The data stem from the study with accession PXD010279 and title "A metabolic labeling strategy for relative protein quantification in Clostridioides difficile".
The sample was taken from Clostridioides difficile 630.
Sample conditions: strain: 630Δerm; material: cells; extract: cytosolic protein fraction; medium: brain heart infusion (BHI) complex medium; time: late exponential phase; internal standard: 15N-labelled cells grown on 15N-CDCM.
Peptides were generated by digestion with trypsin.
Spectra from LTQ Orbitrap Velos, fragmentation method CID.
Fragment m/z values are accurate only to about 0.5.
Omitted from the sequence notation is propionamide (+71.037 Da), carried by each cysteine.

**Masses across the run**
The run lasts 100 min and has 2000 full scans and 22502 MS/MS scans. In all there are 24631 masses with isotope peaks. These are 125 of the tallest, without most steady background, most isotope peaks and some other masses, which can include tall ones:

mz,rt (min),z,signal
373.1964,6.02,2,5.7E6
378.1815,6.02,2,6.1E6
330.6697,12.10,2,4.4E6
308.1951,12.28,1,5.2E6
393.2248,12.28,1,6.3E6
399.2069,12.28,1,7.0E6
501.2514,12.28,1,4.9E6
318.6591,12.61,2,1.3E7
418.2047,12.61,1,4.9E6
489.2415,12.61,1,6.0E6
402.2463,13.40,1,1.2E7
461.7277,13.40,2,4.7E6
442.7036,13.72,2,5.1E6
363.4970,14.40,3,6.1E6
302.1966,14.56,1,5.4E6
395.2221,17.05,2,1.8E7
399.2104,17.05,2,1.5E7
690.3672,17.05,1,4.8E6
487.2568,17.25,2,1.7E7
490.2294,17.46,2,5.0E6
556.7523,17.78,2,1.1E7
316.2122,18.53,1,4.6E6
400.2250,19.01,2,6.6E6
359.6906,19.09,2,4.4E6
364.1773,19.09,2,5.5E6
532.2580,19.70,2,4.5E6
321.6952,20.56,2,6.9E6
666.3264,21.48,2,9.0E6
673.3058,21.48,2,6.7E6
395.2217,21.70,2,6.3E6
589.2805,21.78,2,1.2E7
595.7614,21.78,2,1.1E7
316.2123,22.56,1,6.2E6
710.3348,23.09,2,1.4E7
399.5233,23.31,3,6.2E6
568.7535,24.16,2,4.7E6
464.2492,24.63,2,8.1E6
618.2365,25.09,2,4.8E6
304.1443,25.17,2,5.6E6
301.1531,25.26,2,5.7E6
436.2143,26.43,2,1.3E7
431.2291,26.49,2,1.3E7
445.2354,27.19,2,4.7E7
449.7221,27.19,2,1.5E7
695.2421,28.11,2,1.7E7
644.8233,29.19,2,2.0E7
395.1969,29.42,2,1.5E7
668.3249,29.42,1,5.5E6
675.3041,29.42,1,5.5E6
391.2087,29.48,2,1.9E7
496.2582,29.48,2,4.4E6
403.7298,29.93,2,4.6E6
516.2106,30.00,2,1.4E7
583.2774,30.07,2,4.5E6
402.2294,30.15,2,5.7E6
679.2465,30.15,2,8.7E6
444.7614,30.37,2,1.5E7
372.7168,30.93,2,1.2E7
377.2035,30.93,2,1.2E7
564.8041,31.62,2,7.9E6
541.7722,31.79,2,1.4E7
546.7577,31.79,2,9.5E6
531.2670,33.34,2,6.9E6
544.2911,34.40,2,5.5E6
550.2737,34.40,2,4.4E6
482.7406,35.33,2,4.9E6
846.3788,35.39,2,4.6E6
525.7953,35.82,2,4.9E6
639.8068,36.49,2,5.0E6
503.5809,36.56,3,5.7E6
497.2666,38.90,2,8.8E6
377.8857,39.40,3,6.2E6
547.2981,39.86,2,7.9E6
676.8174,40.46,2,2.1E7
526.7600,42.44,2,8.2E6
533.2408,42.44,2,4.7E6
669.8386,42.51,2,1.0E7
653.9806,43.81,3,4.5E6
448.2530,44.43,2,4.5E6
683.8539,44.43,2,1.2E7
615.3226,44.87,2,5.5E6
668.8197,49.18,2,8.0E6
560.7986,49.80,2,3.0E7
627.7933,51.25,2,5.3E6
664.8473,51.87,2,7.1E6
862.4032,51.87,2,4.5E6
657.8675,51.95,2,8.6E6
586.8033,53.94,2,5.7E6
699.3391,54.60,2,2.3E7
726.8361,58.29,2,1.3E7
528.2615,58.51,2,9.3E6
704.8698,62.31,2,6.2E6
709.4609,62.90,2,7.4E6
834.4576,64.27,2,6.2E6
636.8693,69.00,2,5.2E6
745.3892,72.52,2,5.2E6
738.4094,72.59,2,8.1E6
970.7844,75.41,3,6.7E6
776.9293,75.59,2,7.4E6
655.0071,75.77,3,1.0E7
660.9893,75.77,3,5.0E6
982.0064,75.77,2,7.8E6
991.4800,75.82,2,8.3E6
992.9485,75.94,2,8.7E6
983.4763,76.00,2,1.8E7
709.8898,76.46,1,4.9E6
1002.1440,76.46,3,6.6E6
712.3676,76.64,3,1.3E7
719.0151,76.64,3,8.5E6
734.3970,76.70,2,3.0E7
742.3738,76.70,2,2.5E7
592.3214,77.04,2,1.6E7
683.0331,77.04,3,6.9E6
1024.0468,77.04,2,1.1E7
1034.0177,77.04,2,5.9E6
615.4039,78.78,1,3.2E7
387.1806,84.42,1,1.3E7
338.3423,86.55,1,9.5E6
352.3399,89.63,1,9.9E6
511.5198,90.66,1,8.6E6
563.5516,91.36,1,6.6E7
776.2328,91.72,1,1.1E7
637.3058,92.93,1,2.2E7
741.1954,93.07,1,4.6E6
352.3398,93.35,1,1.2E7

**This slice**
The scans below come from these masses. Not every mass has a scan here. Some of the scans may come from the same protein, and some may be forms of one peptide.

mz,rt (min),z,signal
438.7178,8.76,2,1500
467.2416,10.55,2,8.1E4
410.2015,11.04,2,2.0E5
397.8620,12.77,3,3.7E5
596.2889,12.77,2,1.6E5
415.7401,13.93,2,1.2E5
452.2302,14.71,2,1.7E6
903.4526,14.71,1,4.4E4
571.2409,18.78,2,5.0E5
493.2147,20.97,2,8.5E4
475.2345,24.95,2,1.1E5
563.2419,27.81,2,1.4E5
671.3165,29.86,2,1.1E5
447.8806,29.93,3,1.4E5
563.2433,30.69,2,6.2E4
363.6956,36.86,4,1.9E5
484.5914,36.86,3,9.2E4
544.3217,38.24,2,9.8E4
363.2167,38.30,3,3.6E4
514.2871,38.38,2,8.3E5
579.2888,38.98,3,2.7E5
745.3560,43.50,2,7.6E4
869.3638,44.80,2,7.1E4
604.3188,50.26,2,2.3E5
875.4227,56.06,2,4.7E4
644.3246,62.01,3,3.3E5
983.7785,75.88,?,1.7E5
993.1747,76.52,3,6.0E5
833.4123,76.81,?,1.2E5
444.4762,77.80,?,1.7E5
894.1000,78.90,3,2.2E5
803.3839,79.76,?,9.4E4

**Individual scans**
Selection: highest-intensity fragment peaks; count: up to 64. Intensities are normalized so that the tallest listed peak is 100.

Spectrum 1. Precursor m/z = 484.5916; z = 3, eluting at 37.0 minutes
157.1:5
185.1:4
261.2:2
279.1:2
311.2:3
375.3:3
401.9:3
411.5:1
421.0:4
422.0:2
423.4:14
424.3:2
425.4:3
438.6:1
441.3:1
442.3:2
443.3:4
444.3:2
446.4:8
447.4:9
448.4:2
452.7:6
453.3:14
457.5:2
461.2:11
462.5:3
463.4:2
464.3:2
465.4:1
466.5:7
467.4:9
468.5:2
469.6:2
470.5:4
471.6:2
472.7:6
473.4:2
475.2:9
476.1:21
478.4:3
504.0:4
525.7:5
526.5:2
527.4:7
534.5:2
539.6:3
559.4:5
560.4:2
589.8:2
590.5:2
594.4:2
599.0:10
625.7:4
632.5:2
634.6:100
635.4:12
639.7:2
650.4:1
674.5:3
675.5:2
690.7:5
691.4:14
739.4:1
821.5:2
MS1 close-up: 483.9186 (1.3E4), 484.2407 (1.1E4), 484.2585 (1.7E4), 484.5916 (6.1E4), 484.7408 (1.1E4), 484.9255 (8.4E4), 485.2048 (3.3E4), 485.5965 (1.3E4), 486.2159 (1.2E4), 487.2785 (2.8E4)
Ions assigned: y11++ at 634.6 | y11+++ at 423.4 | y12+++ or y8-H2O++ at 461.2 | y10++ at 599.0 | b8++ at 447.4 | y4 at 446.4 | y5 at 559.4 | b9++ at 504.0 | y8++ at 470.5 | b2 at 185.1 | y7++ at 401.9 | y6 at 674.5 | b10++ at 539.6 | y3 at 375.3 | y9++ at 534.5 | y6 iso1 at 675.5 | y5 iso1 at 560.4
Plausible peptides:
1) ALAEQHKDIAAER [0.99]
Protein: Peptide chain release factor 1 (prfA, Q180Y2)

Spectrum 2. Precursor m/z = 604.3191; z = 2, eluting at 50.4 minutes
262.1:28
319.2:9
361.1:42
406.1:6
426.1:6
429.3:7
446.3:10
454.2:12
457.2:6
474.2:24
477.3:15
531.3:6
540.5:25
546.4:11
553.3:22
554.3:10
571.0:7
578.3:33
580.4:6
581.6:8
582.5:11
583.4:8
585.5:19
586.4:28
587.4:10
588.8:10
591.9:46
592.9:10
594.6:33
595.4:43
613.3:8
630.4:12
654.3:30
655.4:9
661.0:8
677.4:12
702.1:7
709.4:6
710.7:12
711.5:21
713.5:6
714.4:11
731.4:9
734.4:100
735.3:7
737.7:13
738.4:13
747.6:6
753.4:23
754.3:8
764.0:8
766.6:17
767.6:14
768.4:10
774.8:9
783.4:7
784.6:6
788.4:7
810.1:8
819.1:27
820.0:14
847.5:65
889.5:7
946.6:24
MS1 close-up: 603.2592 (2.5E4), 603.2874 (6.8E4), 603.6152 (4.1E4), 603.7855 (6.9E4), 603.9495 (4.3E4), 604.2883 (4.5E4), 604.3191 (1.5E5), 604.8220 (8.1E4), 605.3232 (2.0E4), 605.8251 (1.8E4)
Ions assigned: y8 at 734.4 | y9 at 847.5 | precursor-H2O++ at 595.4 | b3 at 361.1 | y6 at 578.3 | b2 at 262.1 | y10 at 946.6 | b4 or y10++ at 474.2 | y5 at 477.3 | y7 at 677.4 | b6 at 630.4 | b7-NH3 at 714.4 | a4 at 446.3 | b7 at 731.4 | y3 at 319.2 | b6-NH3 at 613.3 | b8 at 788.4 | b9 at 889.5 | y8 iso1 at 735.3 | b5 at 531.3 | b7-H2O at 713.5 | b4-NH3 at 457.2
Plausible peptides:
1) FNVIGVTGTN[+0.9840]GK [0.95]
Protein: UDP-N-acetylmuramoyl-L-alanyl-D-glutamate--2,6-diaminopimelate ligase (murE, Q182Z8)

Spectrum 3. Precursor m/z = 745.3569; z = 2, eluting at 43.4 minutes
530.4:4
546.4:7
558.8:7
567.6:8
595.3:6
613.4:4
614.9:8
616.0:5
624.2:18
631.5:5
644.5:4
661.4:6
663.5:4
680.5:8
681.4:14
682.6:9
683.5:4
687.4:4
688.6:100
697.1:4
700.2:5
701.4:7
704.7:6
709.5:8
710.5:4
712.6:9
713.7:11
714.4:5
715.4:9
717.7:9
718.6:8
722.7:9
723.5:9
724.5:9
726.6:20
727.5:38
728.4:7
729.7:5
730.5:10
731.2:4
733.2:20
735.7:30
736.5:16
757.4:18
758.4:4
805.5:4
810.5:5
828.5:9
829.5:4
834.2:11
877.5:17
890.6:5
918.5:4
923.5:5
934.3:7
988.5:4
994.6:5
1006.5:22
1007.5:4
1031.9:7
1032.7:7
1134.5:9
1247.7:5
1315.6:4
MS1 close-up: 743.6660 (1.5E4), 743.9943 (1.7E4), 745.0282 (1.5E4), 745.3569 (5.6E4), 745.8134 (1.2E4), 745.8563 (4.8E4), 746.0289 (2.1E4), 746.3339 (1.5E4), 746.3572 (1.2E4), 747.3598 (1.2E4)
Ions assigned: y8 at 1006.5 | y10++ at 624.2 | y7 at 877.5 | y6-H2O at 730.5 | y9 at 1134.5 | y4 at 546.4 | y5 at 661.4 | b5-H2O at 595.3 | y10 at 1247.7 | y8 iso1 at 1007.5 | b5 at 613.4 | y8-H2O at 988.5 | b11 at 1315.6
Plausible peptides:
1) EILQEESDEELR [0.99]
Protein: Peptide chain release factor 1 (prfA, Q180Y2)

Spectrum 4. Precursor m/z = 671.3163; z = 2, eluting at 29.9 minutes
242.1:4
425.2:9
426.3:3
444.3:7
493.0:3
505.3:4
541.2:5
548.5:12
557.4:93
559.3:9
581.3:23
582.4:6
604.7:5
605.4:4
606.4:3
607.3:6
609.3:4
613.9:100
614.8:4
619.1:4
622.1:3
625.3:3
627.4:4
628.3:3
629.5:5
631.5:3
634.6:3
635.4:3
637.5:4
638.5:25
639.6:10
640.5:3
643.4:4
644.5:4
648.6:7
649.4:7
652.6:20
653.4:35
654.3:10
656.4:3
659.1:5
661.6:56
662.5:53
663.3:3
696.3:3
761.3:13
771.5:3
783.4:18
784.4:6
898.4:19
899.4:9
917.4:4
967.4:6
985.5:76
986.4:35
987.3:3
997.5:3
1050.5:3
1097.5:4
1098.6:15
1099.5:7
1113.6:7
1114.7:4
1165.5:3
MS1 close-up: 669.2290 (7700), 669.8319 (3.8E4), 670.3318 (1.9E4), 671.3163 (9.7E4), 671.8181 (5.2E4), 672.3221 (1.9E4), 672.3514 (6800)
Ions assigned: y11++ at 613.9 | y10++ at 557.4 | y9 at 985.5 | y9 iso1 at 986.4 | y5 at 581.3 | y8 at 898.4 | y7 at 783.4 | b7 at 761.3 | y10-H2O++ at 548.5 | y3 at 425.2 | b5 at 559.3 | y10 at 1113.6 | b4 at 444.3 | y7 iso1 at 784.4 | y9-H2O at 967.4 | y5 iso1 at 582.4 | b5-H2O at 541.2 | b9 at 917.4 | y10 iso1 at 1114.7 | y6 at 696.3
Plausible peptides:
1) DIKSDSDGVSYR [0.99]
Protein: UDP-N-acetylmuramoyl-L-alanyl-D-glutamate--2,6-diaminopimelate ligase (murE, Q182Z8)

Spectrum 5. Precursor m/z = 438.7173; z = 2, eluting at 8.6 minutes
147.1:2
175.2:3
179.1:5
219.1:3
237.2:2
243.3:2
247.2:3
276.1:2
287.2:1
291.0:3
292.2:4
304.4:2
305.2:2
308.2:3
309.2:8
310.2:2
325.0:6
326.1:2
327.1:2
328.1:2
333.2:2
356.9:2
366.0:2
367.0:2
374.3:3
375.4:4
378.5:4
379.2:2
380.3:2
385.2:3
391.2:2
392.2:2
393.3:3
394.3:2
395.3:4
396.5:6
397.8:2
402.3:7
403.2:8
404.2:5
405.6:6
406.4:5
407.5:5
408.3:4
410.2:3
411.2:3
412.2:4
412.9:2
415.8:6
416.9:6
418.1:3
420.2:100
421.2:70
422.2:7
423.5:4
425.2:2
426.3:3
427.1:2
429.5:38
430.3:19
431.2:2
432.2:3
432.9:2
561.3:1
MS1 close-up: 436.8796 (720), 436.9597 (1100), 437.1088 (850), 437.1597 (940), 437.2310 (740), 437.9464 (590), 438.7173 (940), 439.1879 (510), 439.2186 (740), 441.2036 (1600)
Ions assigned: none made
Plausible peptides: not identified

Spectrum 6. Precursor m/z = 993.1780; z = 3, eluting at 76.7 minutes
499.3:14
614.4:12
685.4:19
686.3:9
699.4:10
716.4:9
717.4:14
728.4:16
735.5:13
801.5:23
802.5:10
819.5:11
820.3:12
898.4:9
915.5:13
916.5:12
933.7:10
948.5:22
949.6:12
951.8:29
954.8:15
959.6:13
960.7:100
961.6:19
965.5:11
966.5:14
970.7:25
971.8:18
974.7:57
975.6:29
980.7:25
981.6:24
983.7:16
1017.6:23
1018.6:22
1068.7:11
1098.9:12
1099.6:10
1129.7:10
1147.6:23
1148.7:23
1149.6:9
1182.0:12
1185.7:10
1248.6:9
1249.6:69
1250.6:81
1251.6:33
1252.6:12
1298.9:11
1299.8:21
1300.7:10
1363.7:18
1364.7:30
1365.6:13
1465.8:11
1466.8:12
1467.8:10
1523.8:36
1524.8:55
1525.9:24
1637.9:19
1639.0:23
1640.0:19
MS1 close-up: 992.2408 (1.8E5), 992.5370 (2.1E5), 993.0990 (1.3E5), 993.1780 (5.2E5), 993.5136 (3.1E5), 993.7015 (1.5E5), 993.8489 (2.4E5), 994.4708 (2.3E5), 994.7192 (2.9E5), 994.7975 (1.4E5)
Ions assigned: y25++ at 1363.7 | y6 or b7 at 728.4 | b18++ at 954.8 | b10++ or y4-H2O at 499.3 | y5 at 614.4 | b22++ at 1182.0 | b20++ at 1068.7 | b9 at 898.4
Plausible peptides:
1) IHTSTSTVAVLPEVEDVEVEINPNDLR isolated at M+1 [0.75]
Protein: Peptide chain release factor 1 (prfA, Q180Y2), if the peptide is right

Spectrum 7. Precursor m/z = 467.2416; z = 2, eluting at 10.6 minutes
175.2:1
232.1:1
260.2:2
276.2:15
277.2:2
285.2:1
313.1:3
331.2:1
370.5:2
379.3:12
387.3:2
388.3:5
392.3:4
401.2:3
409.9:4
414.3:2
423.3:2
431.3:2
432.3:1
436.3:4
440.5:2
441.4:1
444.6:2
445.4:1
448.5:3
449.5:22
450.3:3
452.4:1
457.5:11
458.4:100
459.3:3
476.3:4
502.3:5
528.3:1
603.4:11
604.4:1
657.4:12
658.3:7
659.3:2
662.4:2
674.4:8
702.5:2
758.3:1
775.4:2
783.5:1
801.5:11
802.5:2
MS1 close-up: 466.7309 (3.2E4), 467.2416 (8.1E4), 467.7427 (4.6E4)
Ions assigned: precursor-H2O++ at 458.4 | y7-H2O++ at 379.3 | y6-NH3 at 657.4 | b8 at 801.5 | y5 at 603.4 | y3 at 388.3 | y4 at 502.3 | b4-H2O at 313.1 | b5-H2O at 414.3 | b7 at 702.5 | y7 at 775.4 | b8 iso1 at 802.5 | y5 iso1 at 604.4
Plausible peptides:
1) TGTATNRVN [0.99]
Protein: D-2-hydroxyacid dehydrogenase (NAD(+)) (ldhA, Q5U922)

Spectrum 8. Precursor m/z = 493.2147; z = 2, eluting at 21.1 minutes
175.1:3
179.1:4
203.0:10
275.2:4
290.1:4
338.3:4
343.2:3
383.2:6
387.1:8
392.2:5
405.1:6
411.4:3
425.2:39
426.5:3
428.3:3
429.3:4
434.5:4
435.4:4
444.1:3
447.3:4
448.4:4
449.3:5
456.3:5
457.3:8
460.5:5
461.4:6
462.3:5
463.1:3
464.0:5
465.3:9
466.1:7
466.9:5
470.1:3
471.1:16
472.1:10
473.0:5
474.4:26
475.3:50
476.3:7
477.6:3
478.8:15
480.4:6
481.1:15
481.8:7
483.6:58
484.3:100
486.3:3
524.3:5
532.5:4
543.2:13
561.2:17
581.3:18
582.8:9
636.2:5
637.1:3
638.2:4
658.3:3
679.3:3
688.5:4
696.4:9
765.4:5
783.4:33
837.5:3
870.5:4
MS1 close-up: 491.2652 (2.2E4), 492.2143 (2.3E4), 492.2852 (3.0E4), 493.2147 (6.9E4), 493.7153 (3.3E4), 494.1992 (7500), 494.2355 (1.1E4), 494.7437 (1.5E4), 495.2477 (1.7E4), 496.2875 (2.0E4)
Compared with scan 4, the neutral mass is about 356.20 Da lighter. The peaks in common include scan 4's y3, y5, y6 and y7. Shifted by that mass: that scan's b5 to 203.0 (b2 here), b7 to 405.1 (b4 here), b9 to 561.2 (b6 here).
Ions assigned: precursor-H2O++ at 484.3 | y3 at 425.2 | y7 at 783.4 | y5 at 581.3 | b6 at 561.2 | b6-H2O at 543.2 | b2 at 203.0 | y6 at 696.4 | b4-H2O at 387.1 | b4 at 405.1 | y7-H2O at 765.4 | y7++ at 392.2 | y4 at 524.3 | b3 at 290.1 | y2 at 338.3 | b5-H2O at 444.1
Plausible peptides:
1) SDSDGVSYR [0.99]
Protein: UDP-N-acetylmuramoyl-L-alanyl-D-glutamate--2,6-diaminopimelate ligase (murE, Q182Z8)

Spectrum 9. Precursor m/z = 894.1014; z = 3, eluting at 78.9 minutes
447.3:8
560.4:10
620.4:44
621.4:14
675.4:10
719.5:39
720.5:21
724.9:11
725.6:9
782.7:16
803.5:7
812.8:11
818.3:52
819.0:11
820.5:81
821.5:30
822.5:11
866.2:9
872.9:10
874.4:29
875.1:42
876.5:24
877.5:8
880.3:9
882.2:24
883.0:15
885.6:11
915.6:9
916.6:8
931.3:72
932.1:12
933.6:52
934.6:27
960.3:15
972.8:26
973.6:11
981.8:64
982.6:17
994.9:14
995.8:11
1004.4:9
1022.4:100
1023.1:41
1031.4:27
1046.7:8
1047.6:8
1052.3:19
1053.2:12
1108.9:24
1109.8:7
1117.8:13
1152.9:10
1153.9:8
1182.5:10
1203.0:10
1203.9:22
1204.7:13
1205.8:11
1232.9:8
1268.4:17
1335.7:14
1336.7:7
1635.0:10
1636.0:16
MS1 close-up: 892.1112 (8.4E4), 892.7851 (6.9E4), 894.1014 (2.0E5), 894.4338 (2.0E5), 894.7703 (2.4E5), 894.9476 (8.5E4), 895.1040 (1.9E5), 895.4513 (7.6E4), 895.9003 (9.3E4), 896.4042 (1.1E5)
Ions assigned: b19-H2O++ at 1022.4 | y7 at 820.5 | b17++ at 931.3 | b18++ at 981.8 | b15++ at 818.3 | y8 at 933.6 | y5 at 620.4 | y6 at 719.5 | y7 iso1 at 821.5 | b16++ at 874.4 | b19++ at 1031.4 | y8 iso1 at 934.6 | b18-H2O++ at 972.8 | y6 iso1 at 720.5 | y19-H2O++ at 1052.3 | b14++ at 782.7 | b9 at 960.3 | y5 iso1 at 621.4 | b12 at 1335.7 | y10 or y20++ at 1117.8 | b13++ at 724.9 | b5 at 560.4 | b21++ at 1152.9 | b15 at 1635.0 | b6 at 675.4 | b22++ at 1203.0 | y8-H2O at 915.6 | b4 at 447.3 | y9 at 1046.7 | y11 at 1232.9 | b12 iso1 at 1336.7
Plausible peptides:
1) LDAFLDGDIDEMIDALITVDQTEK [0.99]
Protein: Peptide chain release factor 1 (prfA, Q180Y2)

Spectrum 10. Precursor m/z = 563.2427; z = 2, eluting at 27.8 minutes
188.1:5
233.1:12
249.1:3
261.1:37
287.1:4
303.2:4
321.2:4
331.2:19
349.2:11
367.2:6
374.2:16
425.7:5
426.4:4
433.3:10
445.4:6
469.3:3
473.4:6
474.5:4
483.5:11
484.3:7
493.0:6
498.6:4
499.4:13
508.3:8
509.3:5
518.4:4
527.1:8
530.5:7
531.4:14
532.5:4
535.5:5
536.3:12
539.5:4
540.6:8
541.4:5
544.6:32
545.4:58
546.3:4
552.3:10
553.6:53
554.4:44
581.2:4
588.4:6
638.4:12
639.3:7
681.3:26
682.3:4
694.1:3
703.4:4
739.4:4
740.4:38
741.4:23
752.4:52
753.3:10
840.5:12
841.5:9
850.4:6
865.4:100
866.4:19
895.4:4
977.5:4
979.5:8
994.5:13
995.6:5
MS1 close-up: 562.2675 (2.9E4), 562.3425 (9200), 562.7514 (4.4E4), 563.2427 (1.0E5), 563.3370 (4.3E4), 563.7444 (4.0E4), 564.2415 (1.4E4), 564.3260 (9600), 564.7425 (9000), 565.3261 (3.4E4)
Ions assigned: y7 at 865.4 | y6 at 752.4 | precursor-H2O++ at 554.4 | b2 at 261.1 | y5 at 681.3 | y7 iso1 at 866.4 | b3 at 374.2 | y8 at 994.5 | a2 at 233.1 | y7++ at 433.3 | y4 at 552.3 | y6 iso1 at 753.3 | b8 at 979.5 | b7 at 850.4 | b4 at 445.4 | y8 iso1 at 995.6 | b6-H2O at 703.4 | y8-NH3 at 977.5 | y5 iso1 at 682.3
Plausible peptides:
1) MELAEM[+15.9949]EEK [0.99]
Protein: Peptide chain release factor 1 (prfA, Q180Y2)

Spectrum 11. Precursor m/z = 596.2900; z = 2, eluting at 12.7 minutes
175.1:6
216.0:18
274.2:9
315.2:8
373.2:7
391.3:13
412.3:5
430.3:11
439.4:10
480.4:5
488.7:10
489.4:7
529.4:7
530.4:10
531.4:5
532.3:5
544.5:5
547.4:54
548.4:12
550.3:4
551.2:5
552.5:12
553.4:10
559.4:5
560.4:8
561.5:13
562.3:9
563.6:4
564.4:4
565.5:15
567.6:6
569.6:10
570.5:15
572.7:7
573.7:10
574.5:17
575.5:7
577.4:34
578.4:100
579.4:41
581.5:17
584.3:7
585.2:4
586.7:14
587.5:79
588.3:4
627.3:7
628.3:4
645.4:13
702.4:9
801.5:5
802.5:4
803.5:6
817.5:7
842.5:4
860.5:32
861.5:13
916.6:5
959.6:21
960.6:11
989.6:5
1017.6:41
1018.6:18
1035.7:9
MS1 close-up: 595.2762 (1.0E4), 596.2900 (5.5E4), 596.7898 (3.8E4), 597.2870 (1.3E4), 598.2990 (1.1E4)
Ions assigned: precursor-H2O++ at 587.5 | y4 at 547.4 | b10 at 1017.6 | y8-NH3 or a9 at 860.5 | y9-NH3 at 959.6 | b2 at 216.0 | b10 iso1 at 1018.6 | y3 at 391.3 | b7 at 645.4 | y4 iso1 at 548.4 | y9-NH3 iso1 at 960.6 | y8-H2O++ at 430.3 | b6 or y4-NH3 at 530.4 | y8++ at 439.4 | y9++ at 488.7 | y6-NH3 at 702.4 | b3 at 315.2 | y3-H2O at 373.2 | b7-H2O at 627.3 | y4-H2O at 529.4 | y1 at 175.1 | y7-NH3 at 803.5 | b8 at 801.5 | a10 at 989.6
Plausible peptides:
1) SQVGTGDRSER [0.99]
Protein: Peptide chain release factor 1 (prfA, Q180Y2)

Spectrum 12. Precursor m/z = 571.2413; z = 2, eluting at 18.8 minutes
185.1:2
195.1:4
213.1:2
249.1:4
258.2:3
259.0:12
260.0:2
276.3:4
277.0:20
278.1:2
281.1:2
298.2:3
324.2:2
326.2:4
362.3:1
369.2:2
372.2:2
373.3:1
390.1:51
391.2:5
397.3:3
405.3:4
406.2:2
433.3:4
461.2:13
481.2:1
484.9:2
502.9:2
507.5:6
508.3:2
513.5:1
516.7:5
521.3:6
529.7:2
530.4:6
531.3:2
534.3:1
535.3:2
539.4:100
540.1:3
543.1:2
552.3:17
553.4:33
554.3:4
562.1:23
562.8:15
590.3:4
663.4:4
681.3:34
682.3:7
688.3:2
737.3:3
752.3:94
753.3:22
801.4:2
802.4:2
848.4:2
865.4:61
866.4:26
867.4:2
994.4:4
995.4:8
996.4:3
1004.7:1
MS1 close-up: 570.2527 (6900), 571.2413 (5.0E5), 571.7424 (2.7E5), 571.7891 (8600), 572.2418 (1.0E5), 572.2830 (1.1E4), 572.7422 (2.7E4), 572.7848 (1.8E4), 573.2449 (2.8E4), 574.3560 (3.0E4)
Compared with scan 10, the neutral mass is about 16.00 Da heavier. Shared peaks include scan 10's y4, y5, y6, y7 and y8. Shifted by that mass: that scan's b2 to 277.0, b3 to 390.1, b4 to 461.2, b8 to 995.4.
Ions assigned: y6 at 752.3 | y7 at 865.4 | b3 at 390.1 | y5 at 681.3 | precursor-H2O++ at 562.1 | y6 iso1 at 753.3 | b2 at 277.0 | y4 at 552.3 | b4 at 461.2 | b2-H2O at 259.0 | b8 at 995.4 | y5 iso1 at 682.3 | b3 iso1 at 391.2 | a2 at 249.1 | y3 at 405.3 | y8 at 994.4 | b5 at 590.3 | y2 at 276.3 | y5-H2O at 663.4 | b8 iso1 at 996.4 | y2-H2O at 258.2 | b6 at 737.3 | b3-H2O at 372.2
Plausible peptides:
1) M[+15.9949]ELAEM[+15.9949]EEK [0.99]
Protein: Peptide chain release factor 1 (prfA, Q180Y2)

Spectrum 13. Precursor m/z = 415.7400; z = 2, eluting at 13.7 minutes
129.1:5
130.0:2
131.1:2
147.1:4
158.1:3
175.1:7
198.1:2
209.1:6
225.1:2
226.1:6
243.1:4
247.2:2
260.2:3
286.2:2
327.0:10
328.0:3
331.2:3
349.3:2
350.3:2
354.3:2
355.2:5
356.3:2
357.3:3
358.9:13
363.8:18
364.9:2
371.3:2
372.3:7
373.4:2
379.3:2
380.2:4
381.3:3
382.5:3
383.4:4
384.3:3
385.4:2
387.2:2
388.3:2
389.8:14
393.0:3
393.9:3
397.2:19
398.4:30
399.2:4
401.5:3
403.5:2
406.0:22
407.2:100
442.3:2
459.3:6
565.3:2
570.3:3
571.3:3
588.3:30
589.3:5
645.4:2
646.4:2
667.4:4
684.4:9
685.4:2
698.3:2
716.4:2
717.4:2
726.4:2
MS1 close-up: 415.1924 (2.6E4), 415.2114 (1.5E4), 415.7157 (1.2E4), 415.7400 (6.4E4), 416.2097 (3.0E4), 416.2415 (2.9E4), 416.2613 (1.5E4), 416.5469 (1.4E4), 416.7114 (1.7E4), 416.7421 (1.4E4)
Ions assigned: precursor-H2O++ at 407.2 | y5 at 588.3 | y6++ at 358.9 | b6 at 684.4 | b3 at 372.3 | y4 at 459.3 | b2-NH3 at 226.1 | y5 iso1 at 589.3 | y1-H2O at 129.1 | b3-NH3 at 355.2 | y1 at 147.1 | b6-NH3 at 667.4 | y5-H2O at 570.3 | y3 at 331.2 | y2 at 260.2 | b2-H2O at 225.1 | y6 at 716.4 | b3 iso1 at 373.4 | b6 iso1 at 685.4
Plausible peptides:
1) NKEQALK [0.99]
Protein: Peptide chain release factor 1 (prfA, Q180Y2)

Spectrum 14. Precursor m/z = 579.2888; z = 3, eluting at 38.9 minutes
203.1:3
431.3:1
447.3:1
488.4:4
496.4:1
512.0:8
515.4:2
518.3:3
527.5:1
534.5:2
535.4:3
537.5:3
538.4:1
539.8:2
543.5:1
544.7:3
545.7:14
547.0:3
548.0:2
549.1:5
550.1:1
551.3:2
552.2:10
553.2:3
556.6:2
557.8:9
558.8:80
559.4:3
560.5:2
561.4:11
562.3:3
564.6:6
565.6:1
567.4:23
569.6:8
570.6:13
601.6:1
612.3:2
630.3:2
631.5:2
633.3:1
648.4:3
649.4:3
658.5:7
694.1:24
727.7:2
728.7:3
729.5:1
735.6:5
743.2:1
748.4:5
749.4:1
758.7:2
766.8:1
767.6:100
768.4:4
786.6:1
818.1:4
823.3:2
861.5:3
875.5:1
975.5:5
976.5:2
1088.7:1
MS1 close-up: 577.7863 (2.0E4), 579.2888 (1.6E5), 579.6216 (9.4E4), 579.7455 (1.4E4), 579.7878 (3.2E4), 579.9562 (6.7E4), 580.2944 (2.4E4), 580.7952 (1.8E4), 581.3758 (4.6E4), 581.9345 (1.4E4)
Ions assigned: y14++ at 767.6 | y13++ or b13-H2O++ at 694.1 | y15+++ at 545.7 | b10++ at 552.2 | y12++ at 658.5 | y7 at 748.4 | y9 at 975.5 | y9++ at 488.4 | y15++ at 818.1 | b6 at 648.4 | b2 at 203.1 | b5 at 535.4 | y8 at 861.5 | y9 iso1 at 976.5 | y7 iso1 at 749.4
Plausible peptides:
1) TTM[+15.9949]ANIINIDDEGGKK [0.99]
Protein: UDP-N-acetylmuramoyl-L-alanyl-D-glutamate--2,6-diaminopimelate ligase (murE, Q182Z8)

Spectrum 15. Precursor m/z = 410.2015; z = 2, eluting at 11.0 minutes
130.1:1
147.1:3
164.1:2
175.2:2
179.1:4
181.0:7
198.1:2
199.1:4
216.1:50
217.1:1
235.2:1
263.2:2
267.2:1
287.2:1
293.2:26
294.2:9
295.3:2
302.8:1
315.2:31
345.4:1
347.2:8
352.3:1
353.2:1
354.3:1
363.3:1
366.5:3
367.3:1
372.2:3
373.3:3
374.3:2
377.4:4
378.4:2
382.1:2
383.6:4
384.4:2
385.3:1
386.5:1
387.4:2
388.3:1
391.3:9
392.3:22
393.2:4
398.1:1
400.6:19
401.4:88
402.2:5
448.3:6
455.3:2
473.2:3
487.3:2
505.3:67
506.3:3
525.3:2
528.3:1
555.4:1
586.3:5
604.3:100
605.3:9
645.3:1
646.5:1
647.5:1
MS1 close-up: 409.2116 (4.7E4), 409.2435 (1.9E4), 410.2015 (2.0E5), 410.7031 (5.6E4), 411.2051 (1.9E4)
Ions assigned: y6 at 604.3 | precursor-H2O++ at 401.4 | y5 at 505.3 | b2 at 216.1 | b3 at 315.2 | y6 iso1 at 605.3 | y3 at 347.2 | y4 at 448.3 | y6-H2O at 586.3 | b2-NH3 at 199.1 | y5 iso1 at 506.3 | b4 at 372.2 | b5 at 473.2 | y5-H2O at 487.3
Plausible peptides:
1) SQVGTGDR [0.99]
Protein: Peptide chain release factor 1 (prfA, Q180Y2)

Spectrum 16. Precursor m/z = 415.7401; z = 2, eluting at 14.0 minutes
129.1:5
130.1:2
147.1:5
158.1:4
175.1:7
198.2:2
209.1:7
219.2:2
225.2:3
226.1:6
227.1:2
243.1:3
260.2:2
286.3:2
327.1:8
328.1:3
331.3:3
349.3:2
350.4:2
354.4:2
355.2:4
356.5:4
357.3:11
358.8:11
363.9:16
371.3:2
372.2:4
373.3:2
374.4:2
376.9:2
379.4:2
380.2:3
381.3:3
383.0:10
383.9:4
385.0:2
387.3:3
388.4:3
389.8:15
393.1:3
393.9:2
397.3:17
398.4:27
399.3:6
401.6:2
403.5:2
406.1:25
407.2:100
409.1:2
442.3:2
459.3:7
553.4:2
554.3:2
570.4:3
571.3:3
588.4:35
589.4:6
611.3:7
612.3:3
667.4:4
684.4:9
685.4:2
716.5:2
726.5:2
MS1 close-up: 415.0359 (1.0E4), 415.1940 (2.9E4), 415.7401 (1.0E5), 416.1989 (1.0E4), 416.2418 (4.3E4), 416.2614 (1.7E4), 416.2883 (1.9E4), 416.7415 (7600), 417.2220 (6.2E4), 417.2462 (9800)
The same precursor as scan 13 and at about the same time. Shared peaks include scan 13's b3, b6, y1, y2, y3, y4, y5 and y6++.
Ions assigned: y5 at 588.4 | y6++ at 358.8 | b6 at 684.4 | y4 at 459.3 | b2-NH3 at 226.1 | y5 iso1 at 589.4 | y1 at 147.1 | b3 at 372.2 | b6-NH3 at 667.4 | b3-NH3 at 355.2 | y5-H2O at 570.4 | y3 at 331.3 | b2-H2O at 225.2 | b6 iso1 at 685.4 | y2 at 260.2
Plausible peptides:
1) NKEQALK [0.99]
Protein: Peptide chain release factor 1 (prfA, Q180Y2)

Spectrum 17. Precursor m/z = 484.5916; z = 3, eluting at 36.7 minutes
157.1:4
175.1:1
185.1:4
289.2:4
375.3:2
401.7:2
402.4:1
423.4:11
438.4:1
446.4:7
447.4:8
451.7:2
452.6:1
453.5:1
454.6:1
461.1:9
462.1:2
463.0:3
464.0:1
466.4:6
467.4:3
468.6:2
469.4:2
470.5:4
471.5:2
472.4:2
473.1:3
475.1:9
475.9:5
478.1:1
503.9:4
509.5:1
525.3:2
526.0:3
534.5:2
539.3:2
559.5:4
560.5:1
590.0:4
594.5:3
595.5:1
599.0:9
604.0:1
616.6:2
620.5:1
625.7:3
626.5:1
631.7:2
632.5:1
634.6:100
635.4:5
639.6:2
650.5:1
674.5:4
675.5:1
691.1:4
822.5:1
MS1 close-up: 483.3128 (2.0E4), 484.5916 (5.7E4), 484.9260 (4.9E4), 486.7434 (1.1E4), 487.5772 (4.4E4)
The same precursor as scan 1 and at about the same time. Recurring here: scan 1's y5, y6, y7++, y8++, y9++, y10++, y11++ and y11+++.
Ions assigned: y11++ at 634.6 | y11+++ at 423.4 | y12+++ at 461.1 | y10++ at 599.0 | b8++ at 447.4 | y4 at 446.4 | y12++ at 691.1 | b9++ at 503.9 | y5 at 559.5 | b2 at 185.1 | y6 at 674.5 | y8++ at 470.5 | y7++ at 401.7 | y3 at 375.3 | y9++ at 534.5 | y6 iso1 at 675.5 | y5 iso1 at 560.5
Plausible peptides:
1) ALAEQHKDIAAER [0.99]
Protein: Peptide chain release factor 1 (prfA, Q180Y2)

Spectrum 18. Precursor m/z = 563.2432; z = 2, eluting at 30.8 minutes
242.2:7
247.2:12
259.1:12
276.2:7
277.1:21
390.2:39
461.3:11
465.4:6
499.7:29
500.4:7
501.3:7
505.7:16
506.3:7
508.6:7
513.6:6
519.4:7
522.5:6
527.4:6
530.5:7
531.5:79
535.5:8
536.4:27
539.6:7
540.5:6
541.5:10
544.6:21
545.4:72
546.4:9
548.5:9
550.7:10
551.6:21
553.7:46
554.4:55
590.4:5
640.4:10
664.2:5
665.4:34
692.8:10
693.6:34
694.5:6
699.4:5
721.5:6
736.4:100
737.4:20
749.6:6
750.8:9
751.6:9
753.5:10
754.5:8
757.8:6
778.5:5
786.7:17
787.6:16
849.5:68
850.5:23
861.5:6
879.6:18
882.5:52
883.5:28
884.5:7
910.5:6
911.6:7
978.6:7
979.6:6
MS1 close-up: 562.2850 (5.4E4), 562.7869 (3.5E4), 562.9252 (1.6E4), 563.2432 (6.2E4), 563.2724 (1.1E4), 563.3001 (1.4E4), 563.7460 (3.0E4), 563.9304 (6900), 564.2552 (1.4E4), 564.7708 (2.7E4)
Compared with scan 12, this peptide measures about 16.00 Da lighter. Shared peaks include that scan's b2, b3, b4, b5 and y2. Shifted by that mass: scan 12's b6 to 721.5, y4 to 536.4, y5 to 665.4, y6 to 736.4, y7 to 849.5.
Ions assigned: y6 at 736.4 | y7 at 849.5 | precursor-H2O++ at 554.4 | b3 at 390.2 | y5 at 665.4 | y4 at 536.4 | b2 at 277.1 | y6 iso1 at 737.4 | b2-H2O at 259.1 | b4 at 461.3 | y8 at 978.6 | y2 at 276.2 | y4-NH3 at 519.4 | b6 at 721.5 | b5 at 590.4
Plausible peptides:
1) M[+15.9949]ELAEMEEK [0.99]
Protein: Peptide chain release factor 1 (prfA, Q180Y2)

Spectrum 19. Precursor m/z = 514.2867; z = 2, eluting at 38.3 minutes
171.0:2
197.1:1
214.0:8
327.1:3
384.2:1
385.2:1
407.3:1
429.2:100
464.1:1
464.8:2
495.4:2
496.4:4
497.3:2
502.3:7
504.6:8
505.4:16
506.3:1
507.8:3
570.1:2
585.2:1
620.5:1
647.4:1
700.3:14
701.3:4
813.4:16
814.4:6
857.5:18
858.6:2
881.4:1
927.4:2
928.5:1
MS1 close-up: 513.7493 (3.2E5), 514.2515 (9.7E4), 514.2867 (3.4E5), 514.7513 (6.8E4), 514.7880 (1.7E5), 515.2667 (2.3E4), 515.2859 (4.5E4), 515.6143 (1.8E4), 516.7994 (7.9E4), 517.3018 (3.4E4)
Ions assigned: y7++ at 429.2 | y7 at 857.5 | precursor-H2O++ at 505.4 | y7 iso1 at 858.6
Plausible peptides:
1) VAPLEEEIK [0.99]
Protein: Peptide chain release factor 1 (prfA, Q180Y2)

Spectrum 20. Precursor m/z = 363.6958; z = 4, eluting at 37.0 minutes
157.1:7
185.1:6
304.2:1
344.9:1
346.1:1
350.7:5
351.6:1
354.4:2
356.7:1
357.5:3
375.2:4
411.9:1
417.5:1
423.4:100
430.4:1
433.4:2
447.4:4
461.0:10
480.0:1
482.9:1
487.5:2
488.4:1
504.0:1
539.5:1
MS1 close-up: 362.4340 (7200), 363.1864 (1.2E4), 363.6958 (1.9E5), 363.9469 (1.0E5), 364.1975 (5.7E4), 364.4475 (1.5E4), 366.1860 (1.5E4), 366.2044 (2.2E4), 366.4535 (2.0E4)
The same neutral mass as scan 1, at another charge and at about the same time. The peaks in common include that scan's b2, b8++, y3 and y11+++.
Ions assigned: y11+++ at 423.4 | y12+++ at 461.0 | b2 at 185.1 | b8++ at 447.4 | y3 at 375.2
Plausible peptides:
1) ALAEQHKDIAAER [0.98]
Protein: Peptide chain release factor 1 (prfA, Q180Y2)

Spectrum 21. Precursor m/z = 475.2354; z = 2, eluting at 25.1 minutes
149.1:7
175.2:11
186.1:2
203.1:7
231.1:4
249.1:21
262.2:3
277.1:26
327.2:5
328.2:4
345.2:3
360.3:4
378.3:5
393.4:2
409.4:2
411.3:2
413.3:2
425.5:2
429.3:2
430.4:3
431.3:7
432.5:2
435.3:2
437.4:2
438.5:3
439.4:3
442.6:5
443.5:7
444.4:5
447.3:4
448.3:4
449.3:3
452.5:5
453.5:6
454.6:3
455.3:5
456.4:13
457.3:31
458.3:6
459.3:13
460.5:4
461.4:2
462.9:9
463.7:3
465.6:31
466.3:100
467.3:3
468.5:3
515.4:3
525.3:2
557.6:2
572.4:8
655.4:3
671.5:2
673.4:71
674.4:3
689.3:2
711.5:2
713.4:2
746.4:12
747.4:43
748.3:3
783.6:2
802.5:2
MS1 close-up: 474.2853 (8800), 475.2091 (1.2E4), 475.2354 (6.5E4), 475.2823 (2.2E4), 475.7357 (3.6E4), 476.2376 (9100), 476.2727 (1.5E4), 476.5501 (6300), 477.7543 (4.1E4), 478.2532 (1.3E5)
Ions assigned: precursor-H2O++ at 466.3 | y6 at 673.4 | b2 at 277.1 | a2 at 249.1 | y4-NH3 at 456.4 | b4-H2O at 459.3 | y5 at 572.4 | b3 at 378.3 | y4-H2O at 455.3 | b3-H2O at 360.3 | y6-H2O at 655.4 | y2 at 262.2 | y6 iso1 at 674.4 | y7 at 802.5
Plausible peptides:
1) FETVPNDK [0.95]
Protein: UDP-N-acetylmuramoyl-L-alanyl-D-glutamate--2,6-diaminopimelate ligase (murE, Q182Z8)

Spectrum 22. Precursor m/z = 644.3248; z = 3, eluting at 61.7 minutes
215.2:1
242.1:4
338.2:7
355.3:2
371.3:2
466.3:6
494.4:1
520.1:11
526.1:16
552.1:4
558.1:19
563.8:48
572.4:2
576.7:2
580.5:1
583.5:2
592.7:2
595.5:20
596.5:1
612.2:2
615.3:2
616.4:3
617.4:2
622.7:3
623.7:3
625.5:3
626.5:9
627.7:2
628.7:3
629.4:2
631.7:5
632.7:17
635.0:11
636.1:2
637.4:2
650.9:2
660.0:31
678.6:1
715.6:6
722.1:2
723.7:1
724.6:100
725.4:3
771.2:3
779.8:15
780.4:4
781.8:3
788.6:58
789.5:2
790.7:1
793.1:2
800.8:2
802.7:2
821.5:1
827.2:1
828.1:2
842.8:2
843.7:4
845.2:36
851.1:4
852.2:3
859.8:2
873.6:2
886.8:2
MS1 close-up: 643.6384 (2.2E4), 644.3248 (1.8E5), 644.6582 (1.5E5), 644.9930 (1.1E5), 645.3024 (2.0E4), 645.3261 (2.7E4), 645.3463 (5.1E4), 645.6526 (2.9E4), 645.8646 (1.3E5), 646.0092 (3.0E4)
Ions assigned: y12++ at 724.6 | y13++ at 788.6 | y14+++ at 563.8 | y14++ at 845.2 | y11++ at 660.0 | y10++ at 595.5 | y13+++ at 526.1 | y13-H2O++ or y13-NH3++ at 779.8 | y13-H2O+++ at 520.1 | b3-H2O at 338.2 | b4-H2O at 466.3 | y9++ at 552.1 | y5 at 616.4
Plausible peptides:
1) EILQEESDEELRELAK [0.99]
Protein: Peptide chain release factor 1 (prfA, Q180Y2)

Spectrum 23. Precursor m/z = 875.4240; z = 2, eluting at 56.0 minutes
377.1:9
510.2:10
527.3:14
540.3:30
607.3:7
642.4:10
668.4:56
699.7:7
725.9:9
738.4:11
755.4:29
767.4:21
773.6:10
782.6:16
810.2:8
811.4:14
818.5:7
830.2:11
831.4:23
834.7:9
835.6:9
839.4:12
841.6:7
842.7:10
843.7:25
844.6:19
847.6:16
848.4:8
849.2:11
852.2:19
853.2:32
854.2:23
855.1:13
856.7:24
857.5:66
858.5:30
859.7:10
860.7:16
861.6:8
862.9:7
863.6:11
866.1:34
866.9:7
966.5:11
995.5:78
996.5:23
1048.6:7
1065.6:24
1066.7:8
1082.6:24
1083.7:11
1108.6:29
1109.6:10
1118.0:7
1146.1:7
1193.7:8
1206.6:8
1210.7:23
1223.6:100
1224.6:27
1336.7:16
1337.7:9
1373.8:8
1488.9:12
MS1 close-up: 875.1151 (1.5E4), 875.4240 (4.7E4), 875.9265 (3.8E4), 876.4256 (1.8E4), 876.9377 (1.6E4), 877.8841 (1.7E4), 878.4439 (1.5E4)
Ions assigned: y10 at 1223.6 | y8 at 995.5 | y5 at 668.4 | precursor-H2O++ at 866.1 | y4 at 540.3 | y9 at 1108.6 | b7 at 755.4 | y10 iso1 at 1224.6 | b10-NH3 at 1065.6 | b10 at 1082.6 | y8 iso1 at 996.5 | b11 at 1210.7 | y6 at 767.4 | y13++ at 782.6 | y11 at 1336.7 | b5 at 527.3 | b13 at 1488.9 | b7-NH3 at 738.4 | b10 iso1 at 1083.7 | b9-NH3 at 966.5 | y9 iso1 at 1109.6 | b5-NH3 at 510.2 | b6 at 642.4 | y12++ at 725.9 | y3 at 377.1 | y11 iso1 at 1337.7 | b11-NH3 at 1193.7 | b10-NH3 iso1 at 1066.7 | b12 at 1373.8 | a8 at 841.6
Plausible peptides:
1) GELNIDINNVQYDSR [0.99]
Protein: UDP-N-acetylmuramoyl-L-alanyl-D-glutamate--2,6-diaminopimelate ligase (murE, Q182Z8)

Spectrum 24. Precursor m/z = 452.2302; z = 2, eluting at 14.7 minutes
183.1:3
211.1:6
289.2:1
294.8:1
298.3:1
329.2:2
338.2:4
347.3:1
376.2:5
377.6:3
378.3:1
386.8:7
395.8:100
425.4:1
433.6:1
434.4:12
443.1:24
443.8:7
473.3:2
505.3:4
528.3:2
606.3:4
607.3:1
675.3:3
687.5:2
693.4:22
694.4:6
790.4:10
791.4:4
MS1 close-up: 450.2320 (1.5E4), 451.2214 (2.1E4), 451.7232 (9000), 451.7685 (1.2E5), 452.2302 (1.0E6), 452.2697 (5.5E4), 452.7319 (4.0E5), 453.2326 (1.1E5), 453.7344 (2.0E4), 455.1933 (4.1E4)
Ions assigned: y8++ at 395.8 | precursor-H2O++ at 443.1 | y7 at 693.4 | y8 at 790.4 | y8-H2O++ at 386.8 | y7 iso1 at 694.4 | b2 at 211.1 | y4 at 376.2 | y5 at 505.3 | y6 at 606.3 | y7-H2O++ at 338.2 | y8 iso1 at 791.4 | y7-H2O at 675.3 | a2 at 183.1 | b5 at 528.3 | y6 iso1 at 607.3 | y3 at 289.2
Plausible peptides:
1) IPSTESGGR [0.99]
Protein: Peptide chain release factor 1 (prfA, Q180Y2)

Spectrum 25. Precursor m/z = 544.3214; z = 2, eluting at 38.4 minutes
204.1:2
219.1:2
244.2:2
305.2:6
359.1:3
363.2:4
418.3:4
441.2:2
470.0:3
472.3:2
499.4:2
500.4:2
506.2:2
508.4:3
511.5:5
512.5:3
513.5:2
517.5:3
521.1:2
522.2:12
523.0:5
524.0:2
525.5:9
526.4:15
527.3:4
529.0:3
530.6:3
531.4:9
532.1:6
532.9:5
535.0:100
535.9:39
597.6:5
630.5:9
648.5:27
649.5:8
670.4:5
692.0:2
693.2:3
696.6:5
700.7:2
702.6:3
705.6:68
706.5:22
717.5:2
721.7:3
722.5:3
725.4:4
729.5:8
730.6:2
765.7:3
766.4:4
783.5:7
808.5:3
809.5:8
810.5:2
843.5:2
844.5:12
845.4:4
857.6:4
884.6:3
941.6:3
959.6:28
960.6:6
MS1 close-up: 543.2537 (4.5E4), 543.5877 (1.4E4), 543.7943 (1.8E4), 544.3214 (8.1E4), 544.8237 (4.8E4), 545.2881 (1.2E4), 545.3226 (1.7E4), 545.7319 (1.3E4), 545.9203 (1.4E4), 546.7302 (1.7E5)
Ions assigned: precursor-H2O++ at 535.0 | y9 at 959.6 | y8 at 844.5 | y5 at 531.4 | y6 at 630.5 | y7 at 729.5 | b7 at 783.5 | y9 iso1 at 960.6 | y3 at 305.2 | b6 at 670.4 | y4 at 418.3 | b7-NH3 at 766.4 | y8 iso1 at 845.4 | b8 at 884.6 | b3 at 359.1 | y7 iso1 at 730.6 | y2 at 204.1 | b4-NH3 at 441.2 | b2 at 244.2
Plausible peptides:
1) KDDVVIITGK [0.99]
Protein: UDP-N-acetylmuramoyl-L-alanyl-D-glutamate--2,6-diaminopimelate ligase (murE, Q182Z8)

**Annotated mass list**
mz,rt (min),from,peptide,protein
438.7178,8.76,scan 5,unknown,-
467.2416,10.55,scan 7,TGTATNRVN,ldhA
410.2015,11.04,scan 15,SQVGTGDR,prfA
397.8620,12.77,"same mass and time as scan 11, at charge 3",SQVGTGDRSER,prfA
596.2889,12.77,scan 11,SQVGTGDRSER,prfA
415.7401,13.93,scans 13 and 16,NKEQALK,prfA
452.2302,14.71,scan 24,IPSTESGGR,prfA
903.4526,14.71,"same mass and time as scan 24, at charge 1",IPSTESGGR,prfA
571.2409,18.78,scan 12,M[+15.9949]ELAEM[+15.9949]EEK,prfA
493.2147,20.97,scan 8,SDSDGVSYR,murE
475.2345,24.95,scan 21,FETVPNDK,murE
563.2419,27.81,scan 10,MELAEM[+15.9949]EEK,prfA
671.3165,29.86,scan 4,DIKSDSDGVSYR,murE
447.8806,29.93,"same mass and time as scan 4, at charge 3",DIKSDSDGVSYR,murE
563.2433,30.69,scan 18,M[+15.9949]ELAEMEEK,prfA
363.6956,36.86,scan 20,ALAEQHKDIAAER,prfA
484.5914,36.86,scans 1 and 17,ALAEQHKDIAAER,prfA
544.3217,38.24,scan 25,KDDVVIITGK,murE
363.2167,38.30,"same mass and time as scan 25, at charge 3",KDDVVIITGK,murE
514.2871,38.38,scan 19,VAPLEEEIK,prfA
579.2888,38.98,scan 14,TTM[+15.9949]ANIINIDDEGGKK,murE
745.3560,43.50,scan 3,EILQEESDEELR,prfA
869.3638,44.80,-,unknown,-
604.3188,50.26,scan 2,FNVIGVTGTN[+0.9840]GK,murE
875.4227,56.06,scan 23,GELNIDINNVQYDSR,murE
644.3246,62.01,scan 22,EILQEESDEELRELAK,prfA
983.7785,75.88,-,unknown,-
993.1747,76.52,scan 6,IHTSTSTVAVLPEVEDVEVEINPNDLR isolated at M+1 (uncertain),"prfA, if the peptide is right"
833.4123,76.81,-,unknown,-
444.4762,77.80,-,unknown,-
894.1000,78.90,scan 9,LDAFLDGDIDEMIDALITVDQTEK,prfA
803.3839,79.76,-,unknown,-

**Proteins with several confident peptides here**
- Scans 1, 3, 9, 10, 11, 12, 13, 15, 16, 17, 18, 19, 20, 22 and 24: 10 peptides of Peptide chain release factor 1 (prfA, Q180Y2). These scans cover residues 63-96, 186-194, 264-270, 280-292, 294-304 and 327-350 of its 354 residues. Scan 6 may belong here too.
- Scans 2, 4, 8, 14, 21, 23 and 25: 7 peptides of UDP-N-acetylmuramoyl-L-alanyl-D-glutamate--2,6-diaminopimelate ligase (murE, Q182Z8). These scans cover residues 17-31, 102-113, 225-240, 267-278, 332-339 and 447-456 of its 484 residues.